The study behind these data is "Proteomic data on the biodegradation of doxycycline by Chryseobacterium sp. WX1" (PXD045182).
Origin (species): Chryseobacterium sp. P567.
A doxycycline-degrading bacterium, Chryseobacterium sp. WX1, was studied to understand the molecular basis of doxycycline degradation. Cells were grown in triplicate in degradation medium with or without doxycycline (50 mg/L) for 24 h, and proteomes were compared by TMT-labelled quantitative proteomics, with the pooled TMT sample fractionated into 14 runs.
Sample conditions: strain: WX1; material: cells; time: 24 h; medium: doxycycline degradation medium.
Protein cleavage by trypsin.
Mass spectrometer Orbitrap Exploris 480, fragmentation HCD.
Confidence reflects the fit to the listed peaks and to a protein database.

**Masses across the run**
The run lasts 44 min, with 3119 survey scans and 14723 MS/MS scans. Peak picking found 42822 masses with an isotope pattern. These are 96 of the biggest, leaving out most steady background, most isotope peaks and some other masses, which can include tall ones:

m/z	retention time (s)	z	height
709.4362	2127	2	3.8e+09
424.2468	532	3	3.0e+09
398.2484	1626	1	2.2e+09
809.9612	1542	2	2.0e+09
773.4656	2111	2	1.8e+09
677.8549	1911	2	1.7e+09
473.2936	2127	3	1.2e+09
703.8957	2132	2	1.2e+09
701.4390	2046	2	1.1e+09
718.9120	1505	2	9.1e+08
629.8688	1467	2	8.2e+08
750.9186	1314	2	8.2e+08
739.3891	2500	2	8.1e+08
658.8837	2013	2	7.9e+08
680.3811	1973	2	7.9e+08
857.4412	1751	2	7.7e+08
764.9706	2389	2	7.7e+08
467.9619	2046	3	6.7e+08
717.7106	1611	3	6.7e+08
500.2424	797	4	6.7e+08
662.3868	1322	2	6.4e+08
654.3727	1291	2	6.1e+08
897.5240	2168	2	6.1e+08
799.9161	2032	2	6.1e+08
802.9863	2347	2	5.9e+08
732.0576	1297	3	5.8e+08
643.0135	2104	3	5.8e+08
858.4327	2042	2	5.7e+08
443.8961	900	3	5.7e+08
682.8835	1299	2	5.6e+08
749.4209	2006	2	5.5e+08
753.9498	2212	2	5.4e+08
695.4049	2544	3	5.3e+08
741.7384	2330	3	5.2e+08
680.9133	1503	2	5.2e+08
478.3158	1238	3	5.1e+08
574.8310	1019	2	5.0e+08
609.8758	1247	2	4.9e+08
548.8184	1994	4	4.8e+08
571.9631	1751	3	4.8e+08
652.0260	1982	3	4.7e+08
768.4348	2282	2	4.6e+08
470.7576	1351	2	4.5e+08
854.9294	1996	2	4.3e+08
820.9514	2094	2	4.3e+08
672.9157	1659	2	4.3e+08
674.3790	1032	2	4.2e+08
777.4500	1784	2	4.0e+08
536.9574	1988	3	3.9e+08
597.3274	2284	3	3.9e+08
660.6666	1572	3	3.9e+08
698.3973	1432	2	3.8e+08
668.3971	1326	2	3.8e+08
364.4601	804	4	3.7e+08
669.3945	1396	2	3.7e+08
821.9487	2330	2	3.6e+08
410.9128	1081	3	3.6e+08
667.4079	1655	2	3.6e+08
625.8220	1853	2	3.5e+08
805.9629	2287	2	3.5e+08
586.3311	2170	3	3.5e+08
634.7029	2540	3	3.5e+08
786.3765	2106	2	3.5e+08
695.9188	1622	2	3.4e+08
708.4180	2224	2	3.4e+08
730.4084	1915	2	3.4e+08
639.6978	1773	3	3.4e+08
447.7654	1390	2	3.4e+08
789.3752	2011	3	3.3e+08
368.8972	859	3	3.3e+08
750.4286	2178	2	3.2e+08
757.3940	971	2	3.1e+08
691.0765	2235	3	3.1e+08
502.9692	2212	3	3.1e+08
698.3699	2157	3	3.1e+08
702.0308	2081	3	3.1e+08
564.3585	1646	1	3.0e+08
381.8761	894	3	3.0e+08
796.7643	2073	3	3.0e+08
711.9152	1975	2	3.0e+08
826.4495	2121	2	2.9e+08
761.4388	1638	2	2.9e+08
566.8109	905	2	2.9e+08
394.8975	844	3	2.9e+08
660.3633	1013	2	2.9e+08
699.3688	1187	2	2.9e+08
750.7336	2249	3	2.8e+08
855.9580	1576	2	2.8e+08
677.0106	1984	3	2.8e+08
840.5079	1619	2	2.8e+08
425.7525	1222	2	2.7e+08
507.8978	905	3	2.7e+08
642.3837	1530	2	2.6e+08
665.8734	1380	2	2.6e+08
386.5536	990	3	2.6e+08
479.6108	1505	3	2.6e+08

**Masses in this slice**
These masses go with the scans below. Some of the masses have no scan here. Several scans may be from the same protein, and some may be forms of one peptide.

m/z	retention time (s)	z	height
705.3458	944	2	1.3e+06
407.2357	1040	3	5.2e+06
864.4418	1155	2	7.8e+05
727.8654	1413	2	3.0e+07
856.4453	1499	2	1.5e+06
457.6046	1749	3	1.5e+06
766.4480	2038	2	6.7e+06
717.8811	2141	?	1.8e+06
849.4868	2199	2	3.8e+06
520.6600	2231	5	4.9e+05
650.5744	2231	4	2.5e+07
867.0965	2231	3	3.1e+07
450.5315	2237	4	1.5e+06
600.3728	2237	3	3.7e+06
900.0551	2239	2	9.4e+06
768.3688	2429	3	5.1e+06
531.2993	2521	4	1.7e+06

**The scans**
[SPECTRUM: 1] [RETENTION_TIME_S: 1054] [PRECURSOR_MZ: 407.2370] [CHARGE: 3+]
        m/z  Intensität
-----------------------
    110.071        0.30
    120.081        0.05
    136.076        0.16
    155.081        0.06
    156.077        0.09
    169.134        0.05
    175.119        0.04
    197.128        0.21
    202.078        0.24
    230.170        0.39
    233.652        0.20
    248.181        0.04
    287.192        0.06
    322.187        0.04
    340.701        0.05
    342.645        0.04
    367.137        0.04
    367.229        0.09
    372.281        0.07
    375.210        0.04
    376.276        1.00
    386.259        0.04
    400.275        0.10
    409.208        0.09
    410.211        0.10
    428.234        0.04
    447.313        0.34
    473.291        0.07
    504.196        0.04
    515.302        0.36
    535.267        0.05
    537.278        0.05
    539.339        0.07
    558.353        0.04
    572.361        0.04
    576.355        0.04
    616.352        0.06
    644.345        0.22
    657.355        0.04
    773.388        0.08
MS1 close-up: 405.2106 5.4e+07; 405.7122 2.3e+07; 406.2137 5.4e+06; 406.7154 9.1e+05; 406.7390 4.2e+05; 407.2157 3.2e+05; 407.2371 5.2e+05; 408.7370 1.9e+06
Marked peaks: 230.170 is whole tag, 287.192 is b(1), 372.281 is a(2), 376.276 is y(1), 400.275 is b(2), 447.313 is y(2), 515.302 is b(3), 576.355 is y(3), 616.352 is a(4), 644.345 is b(4), 773.388 is b(5)
Top candidate: [TMT6plex]-GIDEEAK[TMT6plex]
Confidence: 90%

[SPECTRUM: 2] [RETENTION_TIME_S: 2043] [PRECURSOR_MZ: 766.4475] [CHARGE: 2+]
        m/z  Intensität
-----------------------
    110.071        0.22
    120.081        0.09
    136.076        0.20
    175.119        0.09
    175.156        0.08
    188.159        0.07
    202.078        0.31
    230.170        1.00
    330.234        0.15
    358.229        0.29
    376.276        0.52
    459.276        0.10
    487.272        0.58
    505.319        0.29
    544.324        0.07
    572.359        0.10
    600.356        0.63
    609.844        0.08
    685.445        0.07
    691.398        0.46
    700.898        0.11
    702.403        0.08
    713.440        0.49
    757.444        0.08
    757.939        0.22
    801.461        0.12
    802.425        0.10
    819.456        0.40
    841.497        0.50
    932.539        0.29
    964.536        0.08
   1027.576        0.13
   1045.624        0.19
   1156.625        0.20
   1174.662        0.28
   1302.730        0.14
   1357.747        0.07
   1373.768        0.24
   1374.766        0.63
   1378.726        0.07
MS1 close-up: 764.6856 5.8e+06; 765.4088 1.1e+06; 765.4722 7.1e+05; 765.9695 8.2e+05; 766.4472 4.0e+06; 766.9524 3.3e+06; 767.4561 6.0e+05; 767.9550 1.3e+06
Marked peaks: 230.170 is whole tag, 330.234 is a(1), 358.229 is b(1), 376.276 is y(1), 459.276 is a(2), 487.272 is b(2), 505.319 is y(2), 572.359 is a(3), 600.356 is b(3), 685.445 is a(4), 691.398 is y(3), 713.440 is b(4), 757.444 is parent-H2O²⁺, 757.939 is parent-NH3²⁺, 802.425 is y(4)-NH3, 819.456 is y(4), 841.497 is b(5), 932.539 is y(5), 1027.576 is b(6), 1045.624 is y(6), 1156.625 is b(7), 1174.662 is y(7)
Top candidate: [TMT6plex]-QELIQWEK[TMT6plex]
Confidence: 99%

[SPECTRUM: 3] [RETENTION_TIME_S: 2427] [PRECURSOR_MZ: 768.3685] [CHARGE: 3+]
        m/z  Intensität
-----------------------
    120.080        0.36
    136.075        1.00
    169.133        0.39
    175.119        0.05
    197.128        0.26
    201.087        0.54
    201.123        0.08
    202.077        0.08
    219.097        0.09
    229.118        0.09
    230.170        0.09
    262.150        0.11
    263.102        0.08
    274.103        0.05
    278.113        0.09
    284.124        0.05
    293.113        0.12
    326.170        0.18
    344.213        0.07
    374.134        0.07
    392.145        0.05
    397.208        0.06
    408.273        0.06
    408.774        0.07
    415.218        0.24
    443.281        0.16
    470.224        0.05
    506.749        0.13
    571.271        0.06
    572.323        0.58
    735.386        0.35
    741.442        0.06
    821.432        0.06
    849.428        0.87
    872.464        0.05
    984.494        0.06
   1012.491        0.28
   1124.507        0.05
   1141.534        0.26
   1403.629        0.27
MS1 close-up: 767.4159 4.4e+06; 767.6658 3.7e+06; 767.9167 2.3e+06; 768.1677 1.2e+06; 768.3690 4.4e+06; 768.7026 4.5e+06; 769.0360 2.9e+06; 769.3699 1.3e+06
Marked peaks: 120.080 is immonium F, 136.075 is immonium Y, 169.133 is PV-CO internal, 197.128 is PV internal, 201.087 is y(2)-H2O, 201.123 is VE-CO internal, 219.097 is y(2), 229.118 is VE internal, 230.170 is whole tag, 263.102 is FD internal, 274.103 is SDA internal, 278.113 is YN internal, 284.124 is DAP internal, 293.113 is EY internal, 326.170 is PVE internal, 344.213 is b(1), 374.134 is EFD-H2O internal, 392.145 is EFD internal, 397.208 is y(4)-H2O, 415.218 is y(4), 443.281 is b(2), 572.323 is b(3), 735.386 is b(4), 821.432 is a(5), 849.428 is b(5), 984.494 is a(6), 1012.491 is b(6), 1124.507 is b(7)-NH3, 1141.534 is b(7), 1403.629 is b(9)
Top candidate: [TMT6plex]-NVEYNYEFDIVSDAPVEA
Confidence: 99%

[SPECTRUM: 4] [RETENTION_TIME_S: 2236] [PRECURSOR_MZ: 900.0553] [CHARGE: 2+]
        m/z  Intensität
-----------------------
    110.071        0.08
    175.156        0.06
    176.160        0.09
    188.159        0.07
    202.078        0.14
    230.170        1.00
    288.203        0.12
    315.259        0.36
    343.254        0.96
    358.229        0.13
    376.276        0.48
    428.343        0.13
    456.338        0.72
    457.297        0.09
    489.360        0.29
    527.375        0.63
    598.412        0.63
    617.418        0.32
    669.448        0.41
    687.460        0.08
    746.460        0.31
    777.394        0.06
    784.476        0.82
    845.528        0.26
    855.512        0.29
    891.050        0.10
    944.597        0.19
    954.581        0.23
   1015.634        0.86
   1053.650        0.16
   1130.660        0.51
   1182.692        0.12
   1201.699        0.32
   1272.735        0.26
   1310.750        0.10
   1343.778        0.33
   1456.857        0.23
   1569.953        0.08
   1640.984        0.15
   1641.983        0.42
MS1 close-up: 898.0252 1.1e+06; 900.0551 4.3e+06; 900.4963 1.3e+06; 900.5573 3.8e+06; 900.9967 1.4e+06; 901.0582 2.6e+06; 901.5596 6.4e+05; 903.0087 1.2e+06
Marked peaks: 230.170 is whole tag, 315.259 is a(1), 343.254 is b(1), 376.276 is y(1), 428.343 is a(2), 456.338 is b(2), 489.360 is y(2), 527.375 is b(3), 598.412 is b(4), 617.418 is y(3), 669.448 is b(5), 746.460 is y(4), 784.476 is b(6), 845.528 is y(5), 855.512 is b(7), 891.050 is parent-H2O²⁺, 944.597 is y(6), 954.581 is b(8), 1015.634 is y(7), 1053.650 is b(9), 1130.660 is y(8), 1182.692 is b(10), 1201.699 is y(9), 1272.735 is y(10), 1310.750 is b(11), 1343.778 is y(11), 1456.857 is y(12)
Top candidate: [TMT6plex]-LIAAAN[Deamidated]AVVEQLK[TMT6plex]
Confidence: 99%

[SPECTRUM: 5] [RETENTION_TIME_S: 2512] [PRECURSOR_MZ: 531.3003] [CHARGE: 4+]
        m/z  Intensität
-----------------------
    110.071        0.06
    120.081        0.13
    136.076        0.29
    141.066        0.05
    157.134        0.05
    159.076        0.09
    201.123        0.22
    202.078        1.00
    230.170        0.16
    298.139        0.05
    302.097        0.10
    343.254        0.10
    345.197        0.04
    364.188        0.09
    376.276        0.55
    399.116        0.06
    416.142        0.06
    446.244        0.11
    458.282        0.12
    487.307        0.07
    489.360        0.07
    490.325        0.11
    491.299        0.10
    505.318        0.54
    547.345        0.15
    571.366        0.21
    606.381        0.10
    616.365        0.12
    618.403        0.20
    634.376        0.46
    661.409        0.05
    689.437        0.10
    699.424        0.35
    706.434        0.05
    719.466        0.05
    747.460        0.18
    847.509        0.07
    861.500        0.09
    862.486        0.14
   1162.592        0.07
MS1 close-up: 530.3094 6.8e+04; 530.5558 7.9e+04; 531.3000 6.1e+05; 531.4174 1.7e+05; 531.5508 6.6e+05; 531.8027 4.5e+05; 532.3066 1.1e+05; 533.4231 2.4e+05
Marked peaks: 120.081 is immonium F, 141.066 is SA-H2O internal, 159.076 is SA internal, 201.123 is SI internal, 230.170 is whole tag, 343.254 is b(1), 376.276 is y(1), 416.142 is N[Deamidated]NAD internal, 487.307 is y(2)-H2O, 490.325 is b(2), 505.318 is y(2), 547.345 is b(3), 606.381 is a(4), 616.365 is b(4)-H2O, 618.403 is y(3), 634.376 is b(4), 689.437 is y(4), 719.466 is a(5), 747.460 is b(5), 847.509 is y(6), 862.486 is b(6), 1162.592 is b(9)
Top candidate: [TMT6plex]-LFGSIN[Deamidated]NADLSAALEK[TMT6plex]
Confidence: 70%
Other candidates: [TMT6plex]-LFGSINN[Deamidated]ADLSAALEK[TMT6plex] (25%)

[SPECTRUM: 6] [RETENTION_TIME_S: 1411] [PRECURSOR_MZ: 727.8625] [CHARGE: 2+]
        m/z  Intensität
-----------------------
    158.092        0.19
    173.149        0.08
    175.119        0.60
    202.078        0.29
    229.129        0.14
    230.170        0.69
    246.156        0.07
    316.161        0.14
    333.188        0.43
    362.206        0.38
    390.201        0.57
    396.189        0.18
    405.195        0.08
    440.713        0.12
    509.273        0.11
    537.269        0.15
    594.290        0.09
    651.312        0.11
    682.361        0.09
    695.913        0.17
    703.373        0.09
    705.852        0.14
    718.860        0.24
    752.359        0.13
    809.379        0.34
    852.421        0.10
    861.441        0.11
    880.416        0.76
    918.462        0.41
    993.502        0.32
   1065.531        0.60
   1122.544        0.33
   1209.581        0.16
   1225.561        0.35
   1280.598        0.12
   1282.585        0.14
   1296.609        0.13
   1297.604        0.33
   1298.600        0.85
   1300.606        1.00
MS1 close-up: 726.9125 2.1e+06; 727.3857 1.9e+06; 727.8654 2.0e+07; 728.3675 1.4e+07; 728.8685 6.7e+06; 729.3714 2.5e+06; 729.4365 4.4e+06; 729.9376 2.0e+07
Marked peaks: 158.092 is y(1)-NH3, 175.119 is y(1), 229.129 is y(2)-NH3, 230.170 is whole tag, 246.156 is y(2), 316.161 is y(3)-NH3, 333.188 is y(3), 362.206 is a(1), 390.201 is b(1), 509.273 is a(2), 537.269 is b(2), 594.290 is b(3), 651.312 is b(4), 703.373 is y(7), 718.860 is parent-H2O²⁺, 752.359 is b(5), 809.379 is b(6), 852.421 is a(7), 861.441 is y(9), 880.416 is b(7), 918.462 is y(10), 993.502 is b(8), 1065.531 is y(11), 1122.544 is b(9), 1209.581 is b(10)
Top candidate: [TMT6plex]-C[Carbamidomethyl]FGGTGALESAR
Confidence: 90%

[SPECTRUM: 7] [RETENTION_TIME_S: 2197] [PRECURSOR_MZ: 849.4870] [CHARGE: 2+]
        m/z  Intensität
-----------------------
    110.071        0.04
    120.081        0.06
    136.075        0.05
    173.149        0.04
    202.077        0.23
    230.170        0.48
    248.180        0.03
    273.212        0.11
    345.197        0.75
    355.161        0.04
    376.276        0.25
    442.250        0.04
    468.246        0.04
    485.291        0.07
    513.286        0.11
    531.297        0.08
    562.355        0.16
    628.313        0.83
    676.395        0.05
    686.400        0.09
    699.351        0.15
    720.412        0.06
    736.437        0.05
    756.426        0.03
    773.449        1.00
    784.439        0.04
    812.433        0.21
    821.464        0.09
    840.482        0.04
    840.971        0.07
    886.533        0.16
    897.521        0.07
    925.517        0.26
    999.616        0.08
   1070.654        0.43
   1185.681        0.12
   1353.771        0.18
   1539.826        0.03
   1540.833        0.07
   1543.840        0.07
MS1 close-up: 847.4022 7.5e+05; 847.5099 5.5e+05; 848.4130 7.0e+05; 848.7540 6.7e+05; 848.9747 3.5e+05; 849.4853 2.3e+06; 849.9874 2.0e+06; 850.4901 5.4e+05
Marked peaks: 230.170 is whole tag, 345.197 is b(1), 355.161 is PAN[Deamidated]A internal, 376.276 is y(1), 442.250 is b(2), 468.246 is PAN[Deamidated]AL internal, 485.291 is a(3), 513.286 is b(3), 562.355 is y(2), 628.313 is b(4), 676.395 is y(3), 699.351 is b(5), 756.426 is y(4)-NH3, 773.449 is y(4), 784.439 is a(6), 812.433 is b(6), 840.482 is parent-H2O²⁺, 840.971 is parent-NH3²⁺, 886.533 is y(5), 897.521 is a(7), 925.517 is b(7), 999.616 is y(6), 1070.654 is y(7), 1185.681 is y(8), 1353.771 is y(10)
Top candidate: [TMT6plex]-DPAN[Deamidated]ALLPNWK[TMT6plex]
Confidence: 99%

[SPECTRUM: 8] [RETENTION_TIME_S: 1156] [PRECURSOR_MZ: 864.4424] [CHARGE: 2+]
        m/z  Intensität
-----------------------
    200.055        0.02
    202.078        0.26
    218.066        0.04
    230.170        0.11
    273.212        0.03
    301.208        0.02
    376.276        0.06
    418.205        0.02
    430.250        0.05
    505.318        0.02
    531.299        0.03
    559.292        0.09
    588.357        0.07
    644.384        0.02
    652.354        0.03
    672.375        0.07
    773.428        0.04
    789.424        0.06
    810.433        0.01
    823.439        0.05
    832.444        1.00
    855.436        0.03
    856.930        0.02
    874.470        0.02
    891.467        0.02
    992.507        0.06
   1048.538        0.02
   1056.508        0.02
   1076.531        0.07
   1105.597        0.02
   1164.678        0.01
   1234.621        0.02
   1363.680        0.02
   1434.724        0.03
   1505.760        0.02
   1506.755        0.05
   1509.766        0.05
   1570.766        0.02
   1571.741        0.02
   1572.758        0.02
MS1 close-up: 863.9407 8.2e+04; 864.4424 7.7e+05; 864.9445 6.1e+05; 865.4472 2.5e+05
Marked peaks: 230.170 is whole tag, 273.212 is a(1), 301.208 is b(1), 376.276 is y(1), 430.250 is b(2), 505.318 is y(2), 531.299 is a(3), 559.292 is b(3), 588.357 is y(3)-CH4SO, 644.384 is a(4), 652.354 is y(3), 672.375 is b(4), 773.428 is b(5), 832.444 is parent-CH4SO²⁺, 855.436 is parent-H2O²⁺, 874.470 is b(6), 891.467 is y(6)-CH4SO, 992.507 is y(7)-CH4SO, 1048.538 is a(8), 1056.508 is y(7), 1076.531 is b(8), 1105.597 is y(8)-CH4SO, 1363.680 is y(10)-CH4SO
Top candidate: [TMT6plex]-AEEITTSDM[Oxidation]EK[TMT6plex]
Confidence: 99%

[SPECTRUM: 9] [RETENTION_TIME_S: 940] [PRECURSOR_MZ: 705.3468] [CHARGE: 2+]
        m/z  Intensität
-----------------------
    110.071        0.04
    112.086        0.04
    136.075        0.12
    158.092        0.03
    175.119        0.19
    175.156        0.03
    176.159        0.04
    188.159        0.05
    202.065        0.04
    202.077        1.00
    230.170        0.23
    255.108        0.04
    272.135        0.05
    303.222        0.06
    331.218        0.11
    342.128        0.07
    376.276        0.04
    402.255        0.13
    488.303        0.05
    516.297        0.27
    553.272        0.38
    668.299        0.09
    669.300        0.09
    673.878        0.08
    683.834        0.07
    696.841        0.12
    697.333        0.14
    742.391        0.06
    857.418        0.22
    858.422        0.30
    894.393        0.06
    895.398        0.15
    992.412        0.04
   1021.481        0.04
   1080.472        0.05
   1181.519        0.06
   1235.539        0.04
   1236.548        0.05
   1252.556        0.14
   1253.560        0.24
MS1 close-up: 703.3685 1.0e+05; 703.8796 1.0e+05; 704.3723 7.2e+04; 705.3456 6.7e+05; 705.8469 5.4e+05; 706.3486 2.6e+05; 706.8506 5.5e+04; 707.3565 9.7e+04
Marked peaks: 112.086 is immonium R-NH3, 136.075 is immonium Y, 158.092 is y(1)-NH3, 175.119 is y(1), 230.170 is whole tag, 272.135 is y(2)-NH3, 303.222 is a(1), 331.218 is b(1), 342.128 is PED internal, 402.255 is b(2), 488.303 is a(3), 516.297 is b(3), 553.272 is y(4), 668.299 is y(5), 742.391 is b(5), 857.418 is b(6), 894.393 is y(7)
Top candidate: [TMT6plex]-TANPEDYTNR
Confidence: 99%

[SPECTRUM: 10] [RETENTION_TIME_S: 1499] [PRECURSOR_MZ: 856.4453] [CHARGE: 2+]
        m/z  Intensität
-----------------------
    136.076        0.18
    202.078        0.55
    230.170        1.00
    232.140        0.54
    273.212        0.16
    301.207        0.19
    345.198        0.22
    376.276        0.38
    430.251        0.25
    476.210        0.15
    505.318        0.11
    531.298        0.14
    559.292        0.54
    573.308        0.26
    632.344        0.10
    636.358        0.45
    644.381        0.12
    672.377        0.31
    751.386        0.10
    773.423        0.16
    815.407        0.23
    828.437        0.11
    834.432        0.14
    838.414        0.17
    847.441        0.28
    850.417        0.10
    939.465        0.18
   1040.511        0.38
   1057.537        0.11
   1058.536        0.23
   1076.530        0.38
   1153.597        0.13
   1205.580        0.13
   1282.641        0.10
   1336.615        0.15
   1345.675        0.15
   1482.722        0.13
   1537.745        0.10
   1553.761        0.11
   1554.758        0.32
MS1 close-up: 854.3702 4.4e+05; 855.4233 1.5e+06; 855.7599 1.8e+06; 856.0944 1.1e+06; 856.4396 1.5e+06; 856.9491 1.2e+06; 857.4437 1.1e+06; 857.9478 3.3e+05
Against scan 8, the neutral mass is about 15.99 Da lighter. The peaks in common include scan 8's b(1), b(2), b(3), b(4), b(5), b(8), y(1) and y(2). Moved by the same mass: scan 8's y(3) to 636.358, y(7) to 1040.511.
Marked peaks: 230.170 is whole tag, 273.212 is a(1), 301.207 is b(1), 376.276 is y(1), 430.251 is b(2), 505.318 is y(2), 531.298 is a(3), 559.292 is b(3), 636.358 is y(3), 644.381 is a(4), 672.377 is b(4), 751.386 is y(4), 773.423 is b(5), 838.414 is y(5), 847.441 is parent-H2O²⁺, 939.465 is y(6), 1040.511 is y(7), 1076.530 is b(8), 1153.597 is y(8), 1282.641 is y(9), 1336.615 is b(10)
Top candidate: [TMT6plex]-AEEITTSDMEK[TMT6plex]
Confidence: 99%

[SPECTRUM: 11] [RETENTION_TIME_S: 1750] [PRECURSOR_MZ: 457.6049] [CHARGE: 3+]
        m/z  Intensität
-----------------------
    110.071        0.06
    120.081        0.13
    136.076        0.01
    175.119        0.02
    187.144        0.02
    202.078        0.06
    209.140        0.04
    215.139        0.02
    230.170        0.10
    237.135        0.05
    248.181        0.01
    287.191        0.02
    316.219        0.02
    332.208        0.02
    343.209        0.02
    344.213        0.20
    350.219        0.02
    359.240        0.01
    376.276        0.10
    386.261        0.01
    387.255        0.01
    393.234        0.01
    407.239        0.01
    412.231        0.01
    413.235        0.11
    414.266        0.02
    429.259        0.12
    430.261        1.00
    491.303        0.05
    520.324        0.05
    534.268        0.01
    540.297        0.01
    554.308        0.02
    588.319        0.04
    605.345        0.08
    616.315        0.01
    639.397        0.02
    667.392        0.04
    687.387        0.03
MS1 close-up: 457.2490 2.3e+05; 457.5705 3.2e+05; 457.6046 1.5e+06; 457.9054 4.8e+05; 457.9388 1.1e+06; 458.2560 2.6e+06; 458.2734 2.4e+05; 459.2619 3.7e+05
Marked peaks: 110.071 is immonium H, 120.081 is immonium F, 209.140 is a(2), 230.170 is whole tag, 237.135 is b(2), 332.208 is b(3)-H2O, 350.219 is b(3), 376.276 is y(1), 491.303 is y(2), 520.324 is b(5), 588.319 is y(3)-NH3, 605.345 is y(3), 639.397 is a(6), 667.392 is b(6), 687.387 is y(4)-NH3
Top candidate: HVILGFVNDK[TMT6plex]
Confidence: 99%

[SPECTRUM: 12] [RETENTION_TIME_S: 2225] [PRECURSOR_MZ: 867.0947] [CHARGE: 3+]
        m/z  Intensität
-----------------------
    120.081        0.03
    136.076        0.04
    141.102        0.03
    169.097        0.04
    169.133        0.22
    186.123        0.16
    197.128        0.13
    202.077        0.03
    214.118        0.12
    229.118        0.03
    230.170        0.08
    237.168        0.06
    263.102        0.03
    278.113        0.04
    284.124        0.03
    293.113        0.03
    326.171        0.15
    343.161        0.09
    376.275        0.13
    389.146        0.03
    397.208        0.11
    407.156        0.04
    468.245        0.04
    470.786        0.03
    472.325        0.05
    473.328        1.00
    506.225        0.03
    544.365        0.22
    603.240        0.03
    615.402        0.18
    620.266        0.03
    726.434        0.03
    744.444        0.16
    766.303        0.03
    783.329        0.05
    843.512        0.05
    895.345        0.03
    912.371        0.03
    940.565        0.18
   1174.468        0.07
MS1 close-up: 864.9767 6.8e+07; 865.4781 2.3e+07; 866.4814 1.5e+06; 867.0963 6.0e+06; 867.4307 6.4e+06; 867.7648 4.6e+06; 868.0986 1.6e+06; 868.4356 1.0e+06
Marked peaks: 120.081 is immonium F, 136.076 is immonium Y, 141.102 is AP-CO internal, 169.097 is AP internal, 169.133 is PV-CO internal, 186.123 is a(2), 197.128 is PV internal, 214.118 is b(2), 229.118 is VE internal, 230.170 is whole tag, 237.168 is y(2)²⁺, 263.102 is FD internal, 278.113 is YN internal, 284.124 is DAP internal, 293.113 is EY internal, 326.171 is PVE internal, 343.161 is b(3), 376.275 is y(1), 389.146 is EYN-H2O internal, 397.208 is APVE internal, 407.156 is EYN internal, 468.245 is PVEAA internal, 470.786 is y(7)²⁺, 473.328 is y(2), 506.225 is b(4), 544.365 is y(3), 603.240 is b(5)-NH3, 615.402 is y(4), 620.266 is b(5), 726.434 is y(5)-H2O, 744.444 is y(5), 766.303 is b(6)-NH3, 783.329 is b(6), 843.512 is y(6), 895.345 is b(7)-NH3, 912.371 is b(7), 940.565 is y(7), 1174.468 is b(9)
Top candidate: NVEYNYEFDIVSDAPVEAAPK[TMT6plex]
Confidence: 99%

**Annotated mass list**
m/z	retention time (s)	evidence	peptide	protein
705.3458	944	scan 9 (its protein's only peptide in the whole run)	[TMT6plex]-TANPEDYTNR	Magnesium chelatase (A0AAD0YPE6) (rests on one peptide)
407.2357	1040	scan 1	[TMT6plex]-GIDEEAK[TMT6plex]	Dienelactone hydrolase family protein (A0AAD0YSG1)
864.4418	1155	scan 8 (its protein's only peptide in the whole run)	[TMT6plex]-AEEITTSDM[Oxidation]EK[TMT6plex]	DUF885 domain-containing protein (A0A411DRY4) (rests on one peptide)
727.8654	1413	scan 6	[TMT6plex]-C[Carbamidomethyl]FGGTGALESAR	Dienelactone hydrolase family protein (A0AAD0YSG1)
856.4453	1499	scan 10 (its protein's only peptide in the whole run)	[TMT6plex]-AEEITTSDMEK[TMT6plex]	DUF885 domain-containing protein (A0A411DRY4) (rests on one peptide)
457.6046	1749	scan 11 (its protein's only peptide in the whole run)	HVILGFVNDK[TMT6plex]	Dihydrofolate synthase/folylpolyglutamate synthase (A0A411DRZ6) (rests on one peptide)
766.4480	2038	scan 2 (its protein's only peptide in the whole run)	[TMT6plex]-QELIQWEK[TMT6plex]	MarR family transcriptional regulator (A0A411DTU2) (rests on one peptide)
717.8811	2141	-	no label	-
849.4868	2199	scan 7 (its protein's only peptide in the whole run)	[TMT6plex]-DPAN[Deamidated]ALLPNWK[TMT6plex]	fahA (rests on one peptide)
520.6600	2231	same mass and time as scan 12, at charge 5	NVEYNYEFDIVSDAPVEAAPK[TMT6plex]	rplI
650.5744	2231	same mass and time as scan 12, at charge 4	NVEYNYEFDIVSDAPVEAAPK[TMT6plex]	rplI
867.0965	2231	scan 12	NVEYNYEFDIVSDAPVEAAPK[TMT6plex]	rplI
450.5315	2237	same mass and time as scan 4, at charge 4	[TMT6plex]-LIAAAN[Deamidated]AVVEQLK[TMT6plex]	rplI
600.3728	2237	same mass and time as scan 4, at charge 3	[TMT6plex]-LIAAAN[Deamidated]AVVEQLK[TMT6plex]	rplI
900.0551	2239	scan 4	[TMT6plex]-LIAAAN[Deamidated]AVVEQLK[TMT6plex]	rplI
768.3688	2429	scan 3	[TMT6plex]-NVEYNYEFDIVSDAPVEA	rplI
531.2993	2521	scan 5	[TMT6plex]-LFGSIN[Deamidated]NADLSAALEK[TMT6plex] (site uncertain)	rplI

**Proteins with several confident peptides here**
- Scans 1 and 6: 2 peptides of Dienelactone hydrolase family protein (EG352_00570, A0AAD0YSG1, Chryseobacterium indologenes). These scans cover residues 57-63 and 135-146 of its 247 residues.
- Scans 3, 4, 5 and 12: 4 peptides of Large ribosomal subunit protein bL9 (rplI, A0A411DL22, Chryseobacterium indologenes). These scans cover residues 61-73, 89-104 and 136-156 of its 165 residues.